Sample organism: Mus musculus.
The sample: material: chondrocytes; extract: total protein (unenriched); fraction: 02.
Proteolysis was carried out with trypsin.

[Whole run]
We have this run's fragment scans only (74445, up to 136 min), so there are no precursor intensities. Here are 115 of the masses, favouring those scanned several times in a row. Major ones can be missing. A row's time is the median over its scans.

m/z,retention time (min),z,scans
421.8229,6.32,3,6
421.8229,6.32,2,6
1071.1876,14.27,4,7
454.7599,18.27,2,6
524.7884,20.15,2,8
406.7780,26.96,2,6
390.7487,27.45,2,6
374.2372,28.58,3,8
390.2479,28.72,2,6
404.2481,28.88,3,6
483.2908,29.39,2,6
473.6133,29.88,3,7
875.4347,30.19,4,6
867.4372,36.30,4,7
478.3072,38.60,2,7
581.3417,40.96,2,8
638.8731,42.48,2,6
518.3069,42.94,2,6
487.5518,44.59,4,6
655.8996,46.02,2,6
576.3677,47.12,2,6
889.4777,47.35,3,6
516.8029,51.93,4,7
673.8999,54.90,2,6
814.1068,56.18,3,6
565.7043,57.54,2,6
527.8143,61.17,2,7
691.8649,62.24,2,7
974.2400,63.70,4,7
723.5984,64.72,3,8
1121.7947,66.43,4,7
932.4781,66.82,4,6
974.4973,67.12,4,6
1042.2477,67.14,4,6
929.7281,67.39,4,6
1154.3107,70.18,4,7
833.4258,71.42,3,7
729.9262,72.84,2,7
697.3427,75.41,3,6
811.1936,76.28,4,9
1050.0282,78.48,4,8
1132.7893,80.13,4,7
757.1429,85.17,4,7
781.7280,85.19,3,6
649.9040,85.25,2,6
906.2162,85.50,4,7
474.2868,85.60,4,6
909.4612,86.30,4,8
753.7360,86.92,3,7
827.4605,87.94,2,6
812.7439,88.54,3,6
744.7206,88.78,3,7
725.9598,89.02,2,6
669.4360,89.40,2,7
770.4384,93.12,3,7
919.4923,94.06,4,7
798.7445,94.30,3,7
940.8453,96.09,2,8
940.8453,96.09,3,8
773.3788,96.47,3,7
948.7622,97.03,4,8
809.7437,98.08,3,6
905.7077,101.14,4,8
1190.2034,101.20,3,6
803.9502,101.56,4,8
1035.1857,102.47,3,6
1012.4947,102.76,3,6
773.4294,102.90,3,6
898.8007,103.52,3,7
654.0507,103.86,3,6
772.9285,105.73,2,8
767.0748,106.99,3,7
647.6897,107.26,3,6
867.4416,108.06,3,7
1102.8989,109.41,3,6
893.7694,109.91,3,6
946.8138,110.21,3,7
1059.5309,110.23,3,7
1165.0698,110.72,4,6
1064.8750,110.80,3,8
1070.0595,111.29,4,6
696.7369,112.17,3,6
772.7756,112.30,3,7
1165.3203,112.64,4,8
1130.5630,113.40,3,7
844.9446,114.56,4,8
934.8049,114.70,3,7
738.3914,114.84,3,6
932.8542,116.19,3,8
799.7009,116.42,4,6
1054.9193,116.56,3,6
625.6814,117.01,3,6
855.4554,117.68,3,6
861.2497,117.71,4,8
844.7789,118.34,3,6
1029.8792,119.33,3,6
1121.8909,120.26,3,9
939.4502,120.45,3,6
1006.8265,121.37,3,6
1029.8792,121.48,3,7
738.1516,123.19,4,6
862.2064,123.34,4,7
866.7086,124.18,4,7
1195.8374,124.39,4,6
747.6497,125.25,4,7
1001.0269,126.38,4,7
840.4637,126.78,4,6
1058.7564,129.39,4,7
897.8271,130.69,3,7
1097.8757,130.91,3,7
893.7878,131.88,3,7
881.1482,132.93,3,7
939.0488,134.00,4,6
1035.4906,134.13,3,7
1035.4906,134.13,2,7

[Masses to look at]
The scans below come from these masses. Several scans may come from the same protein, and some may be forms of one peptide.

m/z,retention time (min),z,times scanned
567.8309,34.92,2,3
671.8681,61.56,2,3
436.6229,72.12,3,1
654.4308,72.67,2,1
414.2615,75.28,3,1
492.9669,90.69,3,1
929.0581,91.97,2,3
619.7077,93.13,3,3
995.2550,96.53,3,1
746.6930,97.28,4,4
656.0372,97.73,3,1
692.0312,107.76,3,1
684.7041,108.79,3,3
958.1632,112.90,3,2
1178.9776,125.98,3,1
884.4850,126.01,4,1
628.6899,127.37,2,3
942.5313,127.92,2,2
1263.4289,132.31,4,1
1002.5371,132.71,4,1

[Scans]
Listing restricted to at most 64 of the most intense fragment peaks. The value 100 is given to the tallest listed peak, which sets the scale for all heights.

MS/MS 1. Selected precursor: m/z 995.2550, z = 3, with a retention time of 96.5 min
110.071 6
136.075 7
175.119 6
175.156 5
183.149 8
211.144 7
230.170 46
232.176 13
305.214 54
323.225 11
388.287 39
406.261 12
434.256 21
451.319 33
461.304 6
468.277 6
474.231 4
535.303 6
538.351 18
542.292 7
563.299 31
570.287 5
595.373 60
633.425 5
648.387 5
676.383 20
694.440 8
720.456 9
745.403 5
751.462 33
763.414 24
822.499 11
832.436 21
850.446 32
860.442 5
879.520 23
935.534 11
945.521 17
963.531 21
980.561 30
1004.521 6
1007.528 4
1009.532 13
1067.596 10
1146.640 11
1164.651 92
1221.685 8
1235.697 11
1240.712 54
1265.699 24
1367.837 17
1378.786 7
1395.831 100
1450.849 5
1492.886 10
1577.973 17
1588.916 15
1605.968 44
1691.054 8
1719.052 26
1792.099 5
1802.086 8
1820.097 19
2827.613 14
Peptide call: [TMTpro]-EELSSLK[TMTpro]PILTPSTGAGVGSK[TMTpro] (99%)
Protein: Collagen alpha-3(VI) chain (Col6a3, E9PWQ3)
Ion assignments: internal-PI-CO (183.149), internal-PI (211.144), cleaved tag (305.214), a1+ (406.261), b1+ (434.256), y1+ (451.319), a2+ (535.303), y2+ (538.351), b2+ (563.299), y3+ (595.373), internal-SLK[TMTpro] (633.425), a3+ (648.387), b3+ (676.383), y4+ (694.440), internal-SSLK[TMTpro] (720.456), b4-H2O+ (745.403), y5+ (751.462), b4+ (763.414), y6+ (822.499), b5-H2O+ (832.436), b5+ (850.446), y7+ (879.520), a6+ (935.534), b6-H2O+ (945.521), b6+ (963.531), y8+ (980.561), y9+ (1067.596), y10-H2O+ (1146.640), y10+ (1164.651), y11+ (1265.699), a7+ (1367.837), y12+ (1378.786), b7+ (1395.831), b8+ (1492.886), a9+ (1577.973), y14+ (1588.916), b9+ (1605.968), a10+ (1691.054), b10+ (1719.052), a11+ (1792.099), b11-H2O+ (1802.086), b11+ (1820.097)

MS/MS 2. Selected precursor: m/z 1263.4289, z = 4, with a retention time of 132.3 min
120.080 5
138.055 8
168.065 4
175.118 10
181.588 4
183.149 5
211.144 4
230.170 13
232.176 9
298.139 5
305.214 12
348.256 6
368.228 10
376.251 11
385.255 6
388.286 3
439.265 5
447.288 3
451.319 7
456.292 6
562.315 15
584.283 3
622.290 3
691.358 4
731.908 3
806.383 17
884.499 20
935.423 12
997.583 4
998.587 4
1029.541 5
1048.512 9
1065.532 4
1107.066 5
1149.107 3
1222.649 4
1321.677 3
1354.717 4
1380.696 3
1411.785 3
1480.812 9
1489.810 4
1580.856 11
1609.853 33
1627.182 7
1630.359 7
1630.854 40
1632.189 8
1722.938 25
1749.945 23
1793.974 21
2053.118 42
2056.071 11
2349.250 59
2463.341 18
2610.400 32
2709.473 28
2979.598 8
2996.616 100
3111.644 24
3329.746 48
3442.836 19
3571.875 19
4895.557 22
Peptide call: [TMTpro]-AADEDELK[TMTpro]EIAFDSSLVFIPAEFRPAPLQNMLPSLMAPLR (99%)
Protein: Collagen alpha-3(VI) chain (Col6a3, E9PWQ3)
Ion assignments: imm F (120.080), y1+ (175.118), internal-PAE (298.139), cleaved tag (305.214), a1+ (348.256), y3-NH3+ (368.228), b1+ (376.251), y3+ (385.255), y4-NH3+ (439.265), b2+ (447.288), y4+ (456.292), b3+ (562.315), internal-PLQNM (584.283), b4+ (691.358), b8-H2O++ (731.908), b5+ (806.383), y8+ (884.499), b6+ (935.423), y9+ (997.583), y9+ 13C (998.587), b7+ (1048.512), b15-NH3++ (1107.066), b8+ (1480.812), y27-NH3++ (1489.810), y14+ (1580.856), b9+ (1609.853), b10+ (1722.938), b11+ (1793.974), b13+ (2056.071), y21+ (2349.250)

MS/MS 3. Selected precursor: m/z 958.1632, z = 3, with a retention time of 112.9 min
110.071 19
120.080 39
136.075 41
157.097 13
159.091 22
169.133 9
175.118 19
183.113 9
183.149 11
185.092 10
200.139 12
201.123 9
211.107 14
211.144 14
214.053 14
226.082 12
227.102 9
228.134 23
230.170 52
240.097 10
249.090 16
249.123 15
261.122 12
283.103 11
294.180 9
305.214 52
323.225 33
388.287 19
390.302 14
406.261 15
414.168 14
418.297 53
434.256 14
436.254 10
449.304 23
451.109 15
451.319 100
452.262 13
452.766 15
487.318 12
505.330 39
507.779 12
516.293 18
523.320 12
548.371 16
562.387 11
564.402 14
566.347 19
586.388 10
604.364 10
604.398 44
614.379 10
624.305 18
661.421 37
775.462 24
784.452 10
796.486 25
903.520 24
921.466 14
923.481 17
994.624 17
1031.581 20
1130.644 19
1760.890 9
Peptide call: [TMTpro]-LSVGNQQVQVGVVQYSEEPITM[Oxidation]F (85%) or something unlisted (15%)
Protein: Collagen alpha-3(VI) chain (Col6a3, E9PWQ3)
Ion assignments: imm F (120.080), imm Y (136.075), y2-CH4SO+ (249.123), cleaved tag (305.214), a1+ (390.302), y3+ (414.168), b1+ (418.297), b2-H2O+ (487.318), b2+ (505.330), b3-H2O+ (586.388), b3+ (604.398), y5+ (624.305), b4+ (661.421), b5+ (775.462), b6+ (903.520), b7+ (1031.581), b8+ (1130.644)

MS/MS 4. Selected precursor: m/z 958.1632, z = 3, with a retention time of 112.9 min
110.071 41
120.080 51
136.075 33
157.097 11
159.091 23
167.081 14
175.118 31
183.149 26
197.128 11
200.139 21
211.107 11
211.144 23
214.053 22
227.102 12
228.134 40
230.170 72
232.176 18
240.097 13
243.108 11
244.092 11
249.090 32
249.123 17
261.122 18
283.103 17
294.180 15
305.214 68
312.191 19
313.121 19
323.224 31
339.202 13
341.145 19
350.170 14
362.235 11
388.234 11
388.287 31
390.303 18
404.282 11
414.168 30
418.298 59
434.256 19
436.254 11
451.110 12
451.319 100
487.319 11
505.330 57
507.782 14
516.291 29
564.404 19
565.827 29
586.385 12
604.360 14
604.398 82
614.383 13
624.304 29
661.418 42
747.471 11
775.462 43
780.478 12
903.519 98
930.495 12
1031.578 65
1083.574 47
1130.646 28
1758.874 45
The same precursor as scan 3 and at about the same time. Shared peaks include that scan's b3+, b4+, b5+, b6+, b7+, b8+, y3+ and y5+.
Peptide call: [TMTpro]-LSVGNQQVQVGVVQYSEEPITM[Oxidation]F (99%)
Protein: Collagen alpha-3(VI) chain (Col6a3, E9PWQ3)
Ion assignments: imm F (120.080), imm Y (136.075), y2-CH4SO+ (249.123), internal-PIT-H2O (294.180), cleaved tag (305.214), internal-PIT (312.191), y2+ (313.121), y3-CH4SO+ (350.170), a1+ (390.303), y3+ (414.168), b1+ (418.298), b2-H2O+ (487.319), b2+ (505.330), b3-H2O+ (586.385), b3+ (604.398), y5+ (624.304), b4+ (661.418), a5+ (747.471), b5+ (775.462), b6+ (903.519), b7+ (1031.578), b8+ (1130.646)

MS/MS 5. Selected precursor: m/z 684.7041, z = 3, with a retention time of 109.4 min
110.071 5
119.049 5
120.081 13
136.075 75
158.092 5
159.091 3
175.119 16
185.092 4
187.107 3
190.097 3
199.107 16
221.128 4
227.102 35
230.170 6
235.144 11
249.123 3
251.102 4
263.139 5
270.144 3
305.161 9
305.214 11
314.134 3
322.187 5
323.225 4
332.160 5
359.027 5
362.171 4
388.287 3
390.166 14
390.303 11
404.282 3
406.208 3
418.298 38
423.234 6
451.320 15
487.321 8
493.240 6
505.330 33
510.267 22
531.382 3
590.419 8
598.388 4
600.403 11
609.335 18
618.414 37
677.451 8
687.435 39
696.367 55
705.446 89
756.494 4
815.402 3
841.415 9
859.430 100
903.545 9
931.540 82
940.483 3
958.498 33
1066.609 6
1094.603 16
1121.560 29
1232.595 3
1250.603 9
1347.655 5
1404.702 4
Peptide call: [TMTpro]-ISLSPEYVYSVSTFR (99%)
Protein: Collagen alpha-3(VI) chain (Col6a3, E9PWQ3)
Ion assignments: imm F (120.081), imm Y (136.075), y1-NH3+ (158.092), y1+ (175.119), internal-SP (185.092), internal-SV (187.107), internal-PE-CO (199.107), internal-TF-CO (221.128), internal-PE (227.102), internal-YV-CO (235.144), internal-TF (249.123), internal-YS (251.102), internal-YV (263.139), y2-NH3+ (305.161), cleaved tag (305.214), internal-SPE (314.134), y2+ (322.187), internal-PEY (390.166), a1+ (390.303), y3-NH3+ (406.208), b1+ (418.298), y3+ (423.234), b2-H2O+ (487.321), y4-NH3+ (493.240), b2+ (505.330), y4+ (510.267), a3+ (590.419), b3-H2O+ (600.403), y5+ (609.335), b3+ (618.414), a4+ (677.451), b4-H2O+ (687.435), y6+ (696.367), b4+ (705.446), y7-H2O+ (841.415), y7+ (859.430), a6+ (903.545), b6+ (931.540), y8-H2O+ (940.483), y8+ (958.498), a7+ (1066.609), b7+ (1094.603), y9+ (1121.560), y10-H2O+ (1232.595), y10+ (1250.603), y11+ (1347.655)

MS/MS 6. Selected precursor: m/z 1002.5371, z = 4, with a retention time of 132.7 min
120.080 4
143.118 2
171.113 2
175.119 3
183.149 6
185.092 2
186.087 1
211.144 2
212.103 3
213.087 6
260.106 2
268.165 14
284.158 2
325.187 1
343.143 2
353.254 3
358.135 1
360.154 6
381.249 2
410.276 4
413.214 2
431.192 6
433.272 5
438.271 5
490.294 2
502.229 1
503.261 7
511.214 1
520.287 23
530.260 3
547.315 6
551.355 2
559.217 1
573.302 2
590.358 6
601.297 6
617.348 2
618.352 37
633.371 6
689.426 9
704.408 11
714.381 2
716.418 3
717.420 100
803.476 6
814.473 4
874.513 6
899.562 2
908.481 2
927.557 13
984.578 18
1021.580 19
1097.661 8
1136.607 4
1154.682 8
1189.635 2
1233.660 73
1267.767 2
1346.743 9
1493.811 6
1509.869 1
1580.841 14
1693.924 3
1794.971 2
Peptide call: [TMTpro]-QGGAVPIGIGIGNADISEMQTISFIPDFAVAIPTFR (99%)
Protein: Collagen alpha-3(VI) chain (Col6a3, E9PWQ3)
Ion assignments: imm F (120.080), internal-AV-CO (143.118), internal-AV (171.113), y1+ (175.119), internal-PI-CO (183.149), internal-PD-CO (185.092), internal-NA (186.087), internal-PI (211.144), internal-PD (213.087), internal-MQ (260.106), internal-AVP (268.165), internal-GAVP (325.187), internal-GNAD (358.135), internal-PDF (360.154), internal-AVPI (381.249), internal-PDFA (431.192), b1+ (433.272), internal-PIGIG (438.271), b2+ (490.294), y4-NH3+ (503.261), y4+ (520.287), internal-PDFAV (530.260), b3+ (547.315), internal-PIGIGI (551.355), a4+ (590.358), internal-PDFAVA (601.297), b4+ (618.352), y5+ (633.371), a5+ (689.426), y6+ (704.408), b5+ (717.420), y7+ (803.476), b6+ (814.473), y8+ (874.513), a7+ (899.562), b7+ (927.557), b8+ (984.578), y9+ (1021.580), b9+ (1097.661), y10+ (1136.607), b10+ (1154.682), y11+ (1233.660), b11+ (1267.767), y12+ (1346.743), y13+ (1493.811), b14+ (1509.869), y14+ (1580.841), y15+ (1693.924), y16+ (1794.971)

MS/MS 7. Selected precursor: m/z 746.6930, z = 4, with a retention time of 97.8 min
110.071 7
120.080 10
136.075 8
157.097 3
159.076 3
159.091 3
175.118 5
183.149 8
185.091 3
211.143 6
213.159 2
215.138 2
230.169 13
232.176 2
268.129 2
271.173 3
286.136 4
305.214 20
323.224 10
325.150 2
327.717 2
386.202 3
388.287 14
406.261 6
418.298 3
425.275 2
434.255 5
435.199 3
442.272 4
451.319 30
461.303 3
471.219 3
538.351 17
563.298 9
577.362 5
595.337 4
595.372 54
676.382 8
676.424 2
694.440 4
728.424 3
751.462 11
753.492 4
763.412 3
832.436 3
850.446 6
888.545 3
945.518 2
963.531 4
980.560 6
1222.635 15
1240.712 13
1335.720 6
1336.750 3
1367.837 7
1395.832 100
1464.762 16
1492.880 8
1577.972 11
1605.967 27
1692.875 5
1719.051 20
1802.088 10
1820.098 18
Same neutral mass as scan 1, at another charge. The peaks in common include that scan's b10+, b11+, y1+, y2+, y3+, y4+, y5+ and y8+.
Peptide call: [TMTpro]-EELSSLK[TMTpro]PILTPSTGAGVGSK[TMTpro] (99%)
Protein: Collagen alpha-3(VI) chain (Col6a3, E9PWQ3)
Ion assignments: internal-GV (157.097), internal-TG (159.076), internal-PI-CO (183.149), internal-PS (185.091), internal-PI (211.143), internal-LT (215.138), cleaved tag (305.214), a1+ (406.261), internal-PILT (425.275), b1+ (434.255), y1+ (451.319), internal-PSTGAG (471.219), y2+ (538.351), b2+ (563.298), y3-H2O+ (577.362), y3+ (595.372), b3+ (676.382), y4-H2O+ (676.424), y4+ (694.440), y5+ (751.462), b4+ (763.412), b5-H2O+ (832.436), b5+ (850.446), b6-H2O+ (945.518), b6+ (963.531), y8+ (980.560), a7+ (1367.837), b7+ (1395.832), b8+ (1492.880), a9+ (1577.972), b9+ (1605.967), b10+ (1719.051), b11-H2O+ (1802.088), b11+ (1820.098)

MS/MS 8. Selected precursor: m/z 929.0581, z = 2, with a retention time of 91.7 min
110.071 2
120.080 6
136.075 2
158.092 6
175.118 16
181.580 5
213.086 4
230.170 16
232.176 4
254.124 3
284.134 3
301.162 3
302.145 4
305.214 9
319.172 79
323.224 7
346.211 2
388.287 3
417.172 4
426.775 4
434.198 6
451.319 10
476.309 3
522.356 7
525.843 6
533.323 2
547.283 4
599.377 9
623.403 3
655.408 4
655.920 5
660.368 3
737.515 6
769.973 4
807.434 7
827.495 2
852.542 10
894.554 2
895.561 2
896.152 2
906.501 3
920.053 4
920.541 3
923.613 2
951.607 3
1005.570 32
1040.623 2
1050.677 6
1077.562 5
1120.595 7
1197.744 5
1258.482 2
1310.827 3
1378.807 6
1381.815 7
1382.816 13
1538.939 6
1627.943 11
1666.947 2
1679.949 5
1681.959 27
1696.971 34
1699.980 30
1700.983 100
Peptide call: [TMTpro]-K[TMTpro]DVVFLIDGSR (99%)
Protein: Collagen alpha-3(VI) chain (Col6a3, E9PWQ3)
Ion assignments: imm F (120.080), y1-NH3+ (158.092), y1+ (175.118), y3-H2O+ (301.162), y3-NH3+ (302.145), cleaved tag (305.214), y3+ (319.172), internal-VVF (346.211), y4-NH3+ (417.172), y4+ (434.198), y5+ (547.283), b5++ (599.377), b6++ (655.920), y6+ (660.368), b1+ (737.515), b8++ (769.973), y7+ (807.434), b2+ (852.542), y8+ (906.501), parent-H2O++ (920.053), parent-NH3++ (920.541), a3+ (923.613), b3+ (951.607), y9+ (1005.570), b4+ (1050.677), y10+ (1120.595), b5+ (1197.744), b6+ (1310.827), b8+ (1538.939)

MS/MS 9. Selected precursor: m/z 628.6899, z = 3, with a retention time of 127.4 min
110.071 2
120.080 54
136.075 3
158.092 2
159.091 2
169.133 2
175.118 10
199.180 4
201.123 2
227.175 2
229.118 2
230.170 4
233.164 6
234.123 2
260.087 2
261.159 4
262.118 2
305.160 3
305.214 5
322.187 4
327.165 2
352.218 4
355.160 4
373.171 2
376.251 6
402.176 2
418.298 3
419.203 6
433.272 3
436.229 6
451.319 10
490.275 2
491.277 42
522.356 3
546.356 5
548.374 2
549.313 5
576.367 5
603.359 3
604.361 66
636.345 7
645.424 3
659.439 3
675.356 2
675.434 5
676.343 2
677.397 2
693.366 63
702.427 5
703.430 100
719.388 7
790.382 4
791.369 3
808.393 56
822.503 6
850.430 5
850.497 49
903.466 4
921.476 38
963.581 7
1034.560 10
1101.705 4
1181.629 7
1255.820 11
Peptide call: [TMTpro]-ADIVFLLDGSINFR (99%)
Protein: Collagen alpha-3(VI) chain (Col6a3, E9PWQ3)
Ion assignments: imm F (120.080), y1-NH3+ (158.092), y1+ (175.118), internal-LL-CO (199.180), internal-SI (201.123), internal-LL (227.175), internal-DI (229.118), internal-FL-CO (233.164), internal-NF-CO (234.123), internal-DGS (260.087), internal-FL (261.159), internal-NF (262.118), y2-NH3+ (305.160), cleaved tag (305.214), y2+ (322.187), internal-LDGS (373.171), b1+ (376.251), y3-NH3+ (419.203), y3+ (436.229), b2+ (491.277), y4+ (549.313), a3+ (576.367), b3+ (604.361), y5+ (636.345), y6-H2O+ (675.356), a4+ (675.434), y6-NH3+ (676.343), y6+ (693.366), b4+ (703.430), y7-H2O+ (790.382), y7-NH3+ (791.369), y7+ (808.393), a5+ (822.503), b5+ (850.497), y8-H2O+ (903.466), y8+ (921.476), b6+ (963.581), y9+ (1034.560), y10+ (1181.629)

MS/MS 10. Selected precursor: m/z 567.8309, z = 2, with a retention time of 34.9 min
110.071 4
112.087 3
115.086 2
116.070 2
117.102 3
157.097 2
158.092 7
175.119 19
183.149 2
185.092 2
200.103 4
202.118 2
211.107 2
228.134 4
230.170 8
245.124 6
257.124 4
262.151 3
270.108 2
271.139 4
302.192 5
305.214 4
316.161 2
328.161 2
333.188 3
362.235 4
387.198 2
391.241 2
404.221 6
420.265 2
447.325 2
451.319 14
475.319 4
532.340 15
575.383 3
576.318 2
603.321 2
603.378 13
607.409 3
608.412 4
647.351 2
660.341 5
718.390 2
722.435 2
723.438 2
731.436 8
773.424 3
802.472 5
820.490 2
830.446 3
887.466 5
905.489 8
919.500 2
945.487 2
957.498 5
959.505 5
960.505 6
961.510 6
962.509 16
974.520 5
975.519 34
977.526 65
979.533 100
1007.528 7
Peptide call: [TMTpro]-GLGAQAASR (99%)
Protein: Collagen alpha-3(VI) chain (Col6a3, E9PWQ3)
Ion assignments: imm R-NH3 (112.087), y1-NH3+ (158.092), y1+ (175.119), y2-NH3+ (245.124), internal-GAQ (257.124), y2+ (262.151), internal-AQA (271.139), cleaved tag (305.214), y3-NH3+ (316.161), internal-GAQA (328.161), y3+ (333.188), b1+ (362.235), y4-NH3+ (387.198), y4+ (404.221), a2+ (447.325), b2+ (475.319), b3+ (532.340), a4+ (575.383), y6+ (603.321), b4+ (603.378), y7+ (660.341), b5+ (731.436), y8+ (773.424), b6+ (802.472)

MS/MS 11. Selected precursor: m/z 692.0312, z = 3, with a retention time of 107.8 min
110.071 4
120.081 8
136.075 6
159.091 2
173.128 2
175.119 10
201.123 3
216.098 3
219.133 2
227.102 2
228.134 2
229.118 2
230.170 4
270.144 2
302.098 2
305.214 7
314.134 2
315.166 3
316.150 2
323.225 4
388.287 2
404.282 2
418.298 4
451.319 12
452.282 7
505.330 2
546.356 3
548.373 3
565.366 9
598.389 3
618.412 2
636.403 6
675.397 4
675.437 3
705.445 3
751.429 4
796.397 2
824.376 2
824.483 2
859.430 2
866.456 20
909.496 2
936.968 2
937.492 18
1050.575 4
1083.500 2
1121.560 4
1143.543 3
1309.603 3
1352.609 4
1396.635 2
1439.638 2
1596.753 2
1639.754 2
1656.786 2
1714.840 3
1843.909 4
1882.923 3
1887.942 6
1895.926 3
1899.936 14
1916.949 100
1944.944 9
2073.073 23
Relative to scan 5, the neutral mass is about 21.98 Da heavier. Recurring here: that scan's b1+, b2+, b3+, b4+, y1+, y7+ and y9+.
Peptide call: [TMTpro]-ISLSPEYVYSVSTFR and a sodium ion in place of a proton (+21.982 Da), position not fixed by the fragments (75%) or something unlisted (25%)
Protein: Collagen alpha-3(VI) chain (Col6a3, E9PWQ3), if the peptide is right
Ion assignments: imm F (120.081), imm Y (136.075), y1+ (175.119), cleaved tag (305.214), b1+ (418.298), b2+ (505.330), b3+ (618.412), b4+ (705.445), y7+ (859.430), y9+ (1121.560), y11-NH3+ (1352.609), y12-NH3+ (1439.638), y14-NH3+ (1639.754), y14+ (1656.786)

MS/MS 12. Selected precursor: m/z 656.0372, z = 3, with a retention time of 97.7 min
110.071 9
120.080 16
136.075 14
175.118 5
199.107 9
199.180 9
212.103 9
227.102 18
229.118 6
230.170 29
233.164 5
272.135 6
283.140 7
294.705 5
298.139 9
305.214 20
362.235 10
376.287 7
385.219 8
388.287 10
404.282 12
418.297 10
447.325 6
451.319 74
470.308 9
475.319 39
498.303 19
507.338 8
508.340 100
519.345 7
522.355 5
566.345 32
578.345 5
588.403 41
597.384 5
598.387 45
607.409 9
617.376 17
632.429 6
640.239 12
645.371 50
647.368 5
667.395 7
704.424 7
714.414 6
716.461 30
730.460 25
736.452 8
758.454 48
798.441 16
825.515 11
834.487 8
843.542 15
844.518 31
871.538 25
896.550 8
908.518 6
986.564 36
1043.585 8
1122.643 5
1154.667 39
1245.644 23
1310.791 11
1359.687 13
Peptide call: RDIIFLLDGSDNVGK[TMTpro] (99%)
Protein: Collagen alpha-3(VI) chain (Col6a3, E9PWQ3)
Ion assignments: imm F (120.080), b2+ (272.135), cleaved tag (305.214), b3+ (385.219), y1+ (451.319), a4+ (470.308), b4+ (498.303), y2+ (508.340), y3+ (607.409), a5+ (617.376), b5+ (645.371), y4-NH3+ (704.424), a6+ (730.460), b6+ (758.454), a7+ (843.542), b7+ (871.538), b8+ (986.564), b9+ (1043.585), b11+ (1245.644), b12+ (1359.687)

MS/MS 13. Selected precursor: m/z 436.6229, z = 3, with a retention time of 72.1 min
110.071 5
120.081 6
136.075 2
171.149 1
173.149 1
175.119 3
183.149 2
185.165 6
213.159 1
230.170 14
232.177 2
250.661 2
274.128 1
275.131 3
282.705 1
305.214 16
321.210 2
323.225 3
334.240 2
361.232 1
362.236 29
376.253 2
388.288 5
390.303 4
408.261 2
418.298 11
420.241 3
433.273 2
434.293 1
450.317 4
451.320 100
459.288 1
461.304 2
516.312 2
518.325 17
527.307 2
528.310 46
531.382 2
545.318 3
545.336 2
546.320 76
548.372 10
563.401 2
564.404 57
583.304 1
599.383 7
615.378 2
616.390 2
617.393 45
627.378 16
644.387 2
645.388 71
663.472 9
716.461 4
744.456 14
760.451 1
Peptide call: [TMTpro]-GPSVVLK[TMTpro] (99%)
Protein: Collagen alpha-3(VI) chain (Col6a3, E9PWQ3)
Ion assignments: internal-VL-CO (185.165), internal-VL (213.159), y2++ (282.705), cleaved tag (305.214), a1+ (334.240), b1+ (362.236), y1-NH3+ (434.293), y1+ (451.320), b2+ (459.288), a3+ (518.325), b3-H2O+ (528.310), b3+ (546.320), y2+ (564.404), a4+ (617.393), b4-H2O+ (627.378), b4+ (645.388), y3+ (663.472), a5+ (716.461), b5+ (744.456)

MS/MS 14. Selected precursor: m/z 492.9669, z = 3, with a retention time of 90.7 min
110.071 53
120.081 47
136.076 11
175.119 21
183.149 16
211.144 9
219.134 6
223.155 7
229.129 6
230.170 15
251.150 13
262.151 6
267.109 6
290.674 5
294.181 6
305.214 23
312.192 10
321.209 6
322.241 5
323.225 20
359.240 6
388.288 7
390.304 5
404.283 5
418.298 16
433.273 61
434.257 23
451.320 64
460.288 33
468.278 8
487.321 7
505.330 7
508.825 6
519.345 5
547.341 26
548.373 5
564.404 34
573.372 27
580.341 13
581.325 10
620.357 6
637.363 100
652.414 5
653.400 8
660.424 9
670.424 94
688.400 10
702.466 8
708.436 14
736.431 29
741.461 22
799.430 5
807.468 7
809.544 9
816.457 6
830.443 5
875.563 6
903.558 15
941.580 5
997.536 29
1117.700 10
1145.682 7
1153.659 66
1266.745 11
Peptide call: [TMTpro]-QFGVAPLTIAR (99%)
Protein: Collagen alpha-3(VI) chain (Col6a3, E9PWQ3)
Ion assignments: imm F (120.081), y1+ (175.119), internal-PL-CO (183.149), internal-PL (211.144), y2-NH3+ (229.129), internal-PLT-H2O (294.181), cleaved tag (305.214), internal-PLT (312.192), y3+ (359.240), b1+ (433.273), y4+ (460.288), y5+ (573.372), b2+ (580.341), b3+ (637.363), y6-H2O+ (652.414), y6-NH3+ (653.400), y6+ (670.424), a4+ (708.436), b4+ (736.431), y7+ (741.461), b5+ (807.468)

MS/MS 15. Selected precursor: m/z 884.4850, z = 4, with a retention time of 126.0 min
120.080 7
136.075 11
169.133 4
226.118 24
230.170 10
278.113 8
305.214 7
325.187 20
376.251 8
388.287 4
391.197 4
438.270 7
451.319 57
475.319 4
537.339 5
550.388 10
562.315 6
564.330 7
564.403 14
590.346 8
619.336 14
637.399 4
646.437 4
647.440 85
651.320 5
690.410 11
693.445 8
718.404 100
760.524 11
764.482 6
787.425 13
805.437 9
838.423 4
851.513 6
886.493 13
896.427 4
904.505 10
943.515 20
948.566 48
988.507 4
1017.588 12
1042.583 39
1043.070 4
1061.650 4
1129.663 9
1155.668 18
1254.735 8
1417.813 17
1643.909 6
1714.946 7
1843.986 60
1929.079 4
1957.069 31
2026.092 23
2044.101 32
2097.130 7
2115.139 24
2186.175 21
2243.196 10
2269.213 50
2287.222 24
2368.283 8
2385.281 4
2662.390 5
Peptide call: [TMTpro]-AADGVPQVIVVLTDGQSEDGFALPSAELK[TMTpro] (99%)
Protein: a variant or close relative of Collagen alpha-3(VI) chain (Col6a3, E9PWQ3)
Ion assignments: imm F (120.080), cleaved tag (305.214), internal-VPQ (325.187), b1+ (376.251), internal-PQVI (438.270), y1+ (451.319), internal-PQVIV (537.339), b3+ (562.315), y2+ (564.403), b4+ (619.336), a5+ (690.410), y3+ (693.445), b5+ (718.404), y4+ (764.482), y5+ (851.513), b7+ (943.515), y6+ (948.566), b8+ (1042.583), y7+ (1061.650), b9+ (1155.668), b10+ (1254.735)
Probably co-isolated: [TMTpro]-AVDQSVLLMRPEAELSAATVYNLLPVK[TMTpro], charge 4, m/z 884.76; its peaks: b2+ (475.319), y2+ (550.388), b3+ (590.346), y3+ (647.440), y4+ (760.524), b5+ (805.437), b6+ (904.505), b7+ (1017.588), b10+ (1417.813), b12+ (1643.909), b13+ (1714.946), b14+ (1843.986), b15+ (1957.069), b16+ (2044.101), b17+ (2115.139), b18+ (2186.175), b19+ (2287.222)

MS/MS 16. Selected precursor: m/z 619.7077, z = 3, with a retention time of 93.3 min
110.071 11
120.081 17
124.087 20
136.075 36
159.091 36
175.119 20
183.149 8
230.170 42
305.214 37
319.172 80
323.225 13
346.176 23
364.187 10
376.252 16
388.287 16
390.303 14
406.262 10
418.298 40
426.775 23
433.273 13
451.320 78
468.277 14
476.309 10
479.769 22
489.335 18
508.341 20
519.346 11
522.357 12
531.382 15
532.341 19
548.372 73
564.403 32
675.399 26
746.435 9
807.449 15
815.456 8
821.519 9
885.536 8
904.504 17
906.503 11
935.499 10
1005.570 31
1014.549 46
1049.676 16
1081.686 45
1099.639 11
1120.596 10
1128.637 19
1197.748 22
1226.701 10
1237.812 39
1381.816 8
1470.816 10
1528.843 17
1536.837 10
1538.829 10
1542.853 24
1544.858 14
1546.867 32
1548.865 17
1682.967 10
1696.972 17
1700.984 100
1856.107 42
The same neutral mass as scan 8, in a different charge state, but 2 min later. Shared peaks include scan 8's b5+, y1+, y3+, y8+, y9+ and y10+.
Peptide call: [TMTpro]-K[TMTpro]DVVFLIDGSR (99%)
Protein: Collagen alpha-3(VI) chain (Col6a3, E9PWQ3)
Ion assignments: imm F (120.081), y1+ (175.119), cleaved tag (305.214), y3+ (319.172), b2++ (426.775), b3++ (476.309), y8+ (906.503), y9+ (1005.570), y10+ (1120.596), b5+ (1197.748)

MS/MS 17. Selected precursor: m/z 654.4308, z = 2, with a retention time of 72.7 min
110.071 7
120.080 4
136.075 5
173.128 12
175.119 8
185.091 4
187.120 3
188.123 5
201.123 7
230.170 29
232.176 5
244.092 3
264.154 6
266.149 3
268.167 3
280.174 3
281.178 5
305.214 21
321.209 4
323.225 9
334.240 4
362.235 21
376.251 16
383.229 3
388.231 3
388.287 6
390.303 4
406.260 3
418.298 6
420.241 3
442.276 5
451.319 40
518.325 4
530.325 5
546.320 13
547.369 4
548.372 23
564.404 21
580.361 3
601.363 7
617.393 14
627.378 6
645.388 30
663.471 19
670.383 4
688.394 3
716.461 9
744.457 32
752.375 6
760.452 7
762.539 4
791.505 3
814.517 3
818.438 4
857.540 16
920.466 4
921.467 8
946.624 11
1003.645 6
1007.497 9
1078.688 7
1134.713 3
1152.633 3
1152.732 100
Same neutral mass as scan 13, at another charge. Recurring here: that scan's b1+, b3+, b4+, b5+, y1+, y2+ and y3+.
Peptide call: [TMTpro]-GPSVVLK[TMTpro] (99%)
Protein: Collagen alpha-3(VI) chain (Col6a3, E9PWQ3)
Ion assignments: cleaved tag (305.214), a1+ (334.240), b1+ (362.235), internal-PSVV (383.229), y1+ (451.319), a3+ (518.325), b3+ (546.320), y2+ (564.404), a4+ (617.393), b4-H2O+ (627.378), b4+ (645.388), y3+ (663.471), a5+ (716.461), b5+ (744.457), y4+ (762.539), b6+ (857.540), y6+ (946.624)

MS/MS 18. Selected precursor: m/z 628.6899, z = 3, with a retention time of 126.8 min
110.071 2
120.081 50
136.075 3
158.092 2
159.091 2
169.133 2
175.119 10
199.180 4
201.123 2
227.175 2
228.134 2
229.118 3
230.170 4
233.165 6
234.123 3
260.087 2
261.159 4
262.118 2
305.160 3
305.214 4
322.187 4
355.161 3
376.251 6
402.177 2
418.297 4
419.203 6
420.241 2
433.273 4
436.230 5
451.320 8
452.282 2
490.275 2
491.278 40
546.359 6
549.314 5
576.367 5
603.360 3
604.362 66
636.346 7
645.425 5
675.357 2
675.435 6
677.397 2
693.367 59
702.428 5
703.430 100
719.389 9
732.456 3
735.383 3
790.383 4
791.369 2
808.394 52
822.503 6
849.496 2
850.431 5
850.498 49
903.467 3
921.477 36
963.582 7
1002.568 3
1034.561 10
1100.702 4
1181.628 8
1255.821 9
The same precursor as scan 9. The peaks in common include that scan's y3+, y4+, y5+, y6+, y7+, y8+, y9+ and y10+.
Peptide call: [TMTpro]-ADIVFLLDGSINFR (99%)
Protein: Collagen alpha-3(VI) chain (Col6a3, E9PWQ3)
Ion assignments: imm F (120.081), y1-NH3+ (158.092), y1+ (175.119), internal-LL-CO (199.180), internal-SI (201.123), internal-LL (227.175), internal-IN (228.134), internal-DI (229.118), internal-FL-CO (233.165), internal-NF-CO (234.123), internal-DGS (260.087), internal-FL (261.159), internal-NF (262.118), y2-NH3+ (305.160), cleaved tag (305.214), y2+ (322.187), b1+ (376.251), y3-NH3+ (419.203), y3+ (436.230), b2+ (491.278), y4+ (549.314), a3+ (576.367), b3+ (604.362), y5+ (636.346), y6-H2O+ (675.357), a4+ (675.435), y6+ (693.367), b4+ (703.430), y7-H2O+ (790.383), y7-NH3+ (791.369), y7+ (808.394), a5+ (822.503), b5+ (850.498), y8-H2O+ (903.467), y8+ (921.477), b6+ (963.582), y9+ (1034.561), y10+ (1181.628)

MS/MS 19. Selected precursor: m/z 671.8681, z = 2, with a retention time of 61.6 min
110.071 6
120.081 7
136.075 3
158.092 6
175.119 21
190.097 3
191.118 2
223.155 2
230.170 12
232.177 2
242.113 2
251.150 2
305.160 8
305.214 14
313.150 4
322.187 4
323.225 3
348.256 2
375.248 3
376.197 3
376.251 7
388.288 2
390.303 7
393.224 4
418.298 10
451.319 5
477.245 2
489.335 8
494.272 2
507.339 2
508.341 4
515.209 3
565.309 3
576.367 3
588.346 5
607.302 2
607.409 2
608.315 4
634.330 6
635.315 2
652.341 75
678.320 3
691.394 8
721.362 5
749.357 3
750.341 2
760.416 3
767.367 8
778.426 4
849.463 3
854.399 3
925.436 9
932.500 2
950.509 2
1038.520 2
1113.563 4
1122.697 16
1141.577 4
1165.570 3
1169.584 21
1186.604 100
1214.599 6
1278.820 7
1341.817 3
Peptide call: [TMTpro]-IASN[Deamidated]SATAFR (99%)
Protein: Collagen alpha-3(VI) chain (Col6a3, E9PWQ3)
Ion assignments: imm F (120.081), y1-NH3+ (158.092), y1+ (175.119), y2-NH3+ (305.160), cleaved tag (305.214), y2+ (322.187), y3-NH3+ (376.197), a1+ (390.303), y3+ (393.224), b1+ (418.298), y4-NH3+ (477.245), b2+ (489.335), y4+ (494.272), y5+ (565.309), b3+ (576.367), y6-H2O+ (634.330), y6-NH3+ (635.315), y6+ (652.341), b4+ (691.394), y7-H2O+ (749.357), y7-NH3+ (750.341), b5-H2O+ (760.416), y7+ (767.367), b5+ (778.426), b6+ (849.463), y8+ (854.399), y9+ (925.436), b7-H2O+ (932.500), b7+ (950.509)

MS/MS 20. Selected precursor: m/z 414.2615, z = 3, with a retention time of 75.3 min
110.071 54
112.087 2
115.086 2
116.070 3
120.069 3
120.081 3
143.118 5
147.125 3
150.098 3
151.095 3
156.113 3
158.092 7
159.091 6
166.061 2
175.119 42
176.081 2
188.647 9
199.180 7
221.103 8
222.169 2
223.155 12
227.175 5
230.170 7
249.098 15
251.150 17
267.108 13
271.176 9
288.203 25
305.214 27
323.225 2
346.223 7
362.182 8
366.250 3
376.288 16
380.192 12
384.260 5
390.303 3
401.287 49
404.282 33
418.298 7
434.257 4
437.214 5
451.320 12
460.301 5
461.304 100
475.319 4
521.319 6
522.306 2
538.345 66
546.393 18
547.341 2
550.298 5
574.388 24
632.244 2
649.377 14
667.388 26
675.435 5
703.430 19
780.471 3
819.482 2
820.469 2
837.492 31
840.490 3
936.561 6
Peptide call: [TMTpro]-VGIEHLLR (99%)
Protein: Collagen alpha-3(VI) chain (Col6a3, E9PWQ3)
Ion assignments: imm H (110.071), imm R-NH3 (112.087), y1-NH3+ (158.092), y1+ (175.119), internal-LL-CO (199.180), internal-HL-CO (223.155), internal-LL (227.175), internal-EH-H2O (249.098), internal-HL (251.150), internal-EH (267.108), y2-NH3+ (271.176), y2+ (288.203), cleaved tag (305.214), internal-IEH-H2O (362.182), a1+ (376.288), internal-IEH (380.192), y3-NH3+ (384.260), y3+ (401.287), b1+ (404.282), internal-GIEH (437.214), b2+ (461.304), y4-NH3+ (521.319), y4+ (538.345), a3+ (546.393), b3+ (574.388), y5-H2O+ (649.377), y5+ (667.388), a4+ (675.435), b4+ (703.430), y6+ (780.471), y7-H2O+ (819.482), y7-NH3+ (820.469), y7+ (837.492), b5+ (840.490)

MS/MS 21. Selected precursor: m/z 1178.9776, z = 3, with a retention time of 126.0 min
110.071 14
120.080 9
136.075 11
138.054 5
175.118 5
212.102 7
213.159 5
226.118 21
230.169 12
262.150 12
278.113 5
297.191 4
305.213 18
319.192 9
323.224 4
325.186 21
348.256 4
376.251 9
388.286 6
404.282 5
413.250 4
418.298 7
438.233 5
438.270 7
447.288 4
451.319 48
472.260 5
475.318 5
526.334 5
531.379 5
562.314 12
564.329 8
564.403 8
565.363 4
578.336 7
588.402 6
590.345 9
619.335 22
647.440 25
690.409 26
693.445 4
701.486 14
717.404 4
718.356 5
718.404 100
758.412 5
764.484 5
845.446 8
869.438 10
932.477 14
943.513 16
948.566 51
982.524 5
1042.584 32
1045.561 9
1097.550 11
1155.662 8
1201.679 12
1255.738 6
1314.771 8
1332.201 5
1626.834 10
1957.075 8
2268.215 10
Same neutral mass as scan 15, in a different charge state and at about the same time. Recurring here: scan 15's b7+, b8+, b9+, y1+, y2+, y3+, y4+ and y6+.
Peptide call: [TMTpro]-AADGVPQVIVVLTDGQSEDGFALPSAELK[TMTpro] (90%)
Protein: a variant or close relative of Collagen alpha-3(VI) chain (Col6a3, E9PWQ3)
Ion assignments: imm F (120.080), internal-VI (213.159), internal-PQ (226.118), cleaved tag (305.213), internal-VPQ (325.186), a1+ (348.256), b1+ (376.251), internal-PQVI (438.270), b2+ (447.288), y1+ (451.319), b3+ (562.314), y2+ (564.403), b4+ (619.335), a5+ (690.409), y3+ (693.445), y11-H2O++ (717.404), b5+ (718.404), y4+ (764.484), b7+ (943.513), y6+ (948.566), b8+ (1042.584), b9+ (1155.662)

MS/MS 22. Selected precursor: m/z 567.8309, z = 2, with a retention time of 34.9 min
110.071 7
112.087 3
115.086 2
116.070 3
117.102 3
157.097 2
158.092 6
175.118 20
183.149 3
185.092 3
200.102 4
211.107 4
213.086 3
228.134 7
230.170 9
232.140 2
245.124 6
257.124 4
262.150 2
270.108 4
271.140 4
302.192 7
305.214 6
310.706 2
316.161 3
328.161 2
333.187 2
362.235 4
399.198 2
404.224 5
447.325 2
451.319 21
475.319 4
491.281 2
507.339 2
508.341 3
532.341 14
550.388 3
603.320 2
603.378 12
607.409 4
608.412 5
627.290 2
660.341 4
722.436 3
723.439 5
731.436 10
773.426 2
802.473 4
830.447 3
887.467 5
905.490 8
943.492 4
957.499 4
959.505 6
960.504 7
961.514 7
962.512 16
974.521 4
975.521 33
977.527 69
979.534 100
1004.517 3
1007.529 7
The same precursor as scan 10 and at about the same time. The peaks in common include that scan's b6+, y1+, y2+, y3+, y4+, y6+, y7+ and y8+.
Peptide call: [TMTpro]-GLGAQAASR (99%)
Protein: Collagen alpha-3(VI) chain (Col6a3, E9PWQ3)
Ion assignments: imm R-NH3 (112.087), y1-NH3+ (158.092), y1+ (175.118), y2-NH3+ (245.124), y2+ (262.150), cleaved tag (305.214), y3-NH3+ (316.161), y3+ (333.187), b1+ (362.235), y4+ (404.224), a2+ (447.325), b2+ (475.319), b3+ (532.341), y6+ (603.320), b4+ (603.378), y7+ (660.341), b5+ (731.436), y8+ (773.426), b6+ (802.473)

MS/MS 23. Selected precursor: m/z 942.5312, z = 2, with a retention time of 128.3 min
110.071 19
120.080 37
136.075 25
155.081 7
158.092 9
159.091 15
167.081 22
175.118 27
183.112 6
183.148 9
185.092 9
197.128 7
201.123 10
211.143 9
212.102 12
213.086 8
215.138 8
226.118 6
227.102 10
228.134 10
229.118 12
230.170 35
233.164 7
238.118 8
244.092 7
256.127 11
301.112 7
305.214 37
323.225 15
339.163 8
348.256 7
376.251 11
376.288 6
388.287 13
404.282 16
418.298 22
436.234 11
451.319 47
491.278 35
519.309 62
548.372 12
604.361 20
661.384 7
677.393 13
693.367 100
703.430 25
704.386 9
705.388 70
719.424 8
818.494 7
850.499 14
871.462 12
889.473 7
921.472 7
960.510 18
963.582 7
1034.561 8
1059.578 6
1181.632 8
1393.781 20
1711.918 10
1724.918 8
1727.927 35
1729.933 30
The same neutral mass as scan 9, in a different charge state. Recurring here: scan 9's b5+, b6+, y1+, y3+, y6+, y8+, y9+ and y10+.
Peptide call: [TMTpro]-ADIVFLLDGSINFR (99%)
Protein: Collagen alpha-3(VI) chain (Col6a3, E9PWQ3)
Ion assignments: imm F (120.080), y1-NH3+ (158.092), y1+ (175.118), cleaved tag (305.214), a1+ (348.256), b1+ (376.251), y3+ (436.234), b2+ (491.278), b3+ (604.361), y6+ (693.367), b4+ (703.430), b5+ (850.499), y8+ (921.472), b6+ (963.582), y9+ (1034.561), y10+ (1181.632), y12+ (1393.781)

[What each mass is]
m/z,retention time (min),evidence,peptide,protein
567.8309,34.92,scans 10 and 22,[TMTpro]-GLGAQAASR,Col6a3
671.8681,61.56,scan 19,[TMTpro]-IASN[Deamidated]SATAFR,Col6a3
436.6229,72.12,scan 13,[TMTpro]-GPSVVLK[TMTpro],Col6a3
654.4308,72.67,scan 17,[TMTpro]-GPSVVLK[TMTpro],Col6a3
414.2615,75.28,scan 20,[TMTpro]-VGIEHLLR,Col6a3
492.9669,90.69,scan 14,[TMTpro]-QFGVAPLTIAR,Col6a3
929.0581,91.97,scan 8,[TMTpro]-K[TMTpro]DVVFLIDGSR,Col6a3
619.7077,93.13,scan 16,[TMTpro]-K[TMTpro]DVVFLIDGSR,Col6a3
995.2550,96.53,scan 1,[TMTpro]-EELSSLK[TMTpro]PILTPSTGAGVGSK[TMTpro],Col6a3
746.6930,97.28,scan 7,[TMTpro]-EELSSLK[TMTpro]PILTPSTGAGVGSK[TMTpro],Col6a3
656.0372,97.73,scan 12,RDIIFLLDGSDNVGK[TMTpro],Col6a3
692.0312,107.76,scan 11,"[TMTpro]-ISLSPEYVYSVSTFR, carrying a sodium ion in place of a proton (+21.982 Da) at an undetermined site (uncertain)","Col6a3, if the peptide is right"
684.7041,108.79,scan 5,[TMTpro]-ISLSPEYVYSVSTFR,Col6a3
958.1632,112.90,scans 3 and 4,[TMTpro]-LSVGNQQVQVGVVQYSEEPITM[Oxidation]F,Col6a3
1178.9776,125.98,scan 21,[TMTpro]-AADGVPQVIVVLTDGQSEDGFALPSAELK[TMTpro],a variant or close relative of Col6a3
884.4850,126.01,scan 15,[TMTpro]-AADGVPQVIVVLTDGQSEDGFALPSAELK[TMTpro],a variant or close relative of Col6a3
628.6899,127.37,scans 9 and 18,[TMTpro]-ADIVFLLDGSINFR,Col6a3
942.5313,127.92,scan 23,[TMTpro]-ADIVFLLDGSINFR,Col6a3
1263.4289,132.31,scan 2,[TMTpro]-AADEDELK[TMTpro]EIAFDSSLVFIPAEFRPAPLQNMLPSLMAPLR,Col6a3
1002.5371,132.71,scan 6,[TMTpro]-QGGAVPIGIGIGNADISEMQTISFIPDFAVAIPTFR,Col6a3

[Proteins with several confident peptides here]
- Scans 1, 2, 3, 4, 5, 6, 7, 8, 9, 10, 12, 13, 14, 15, 16, 17, 18, 19, 20, 21, 22 and 23: 14 peptides of Collagen alpha-3(VI) chain (Col6a3, E9PWQ3) or of its close relatives. Scan 11 may belong here too.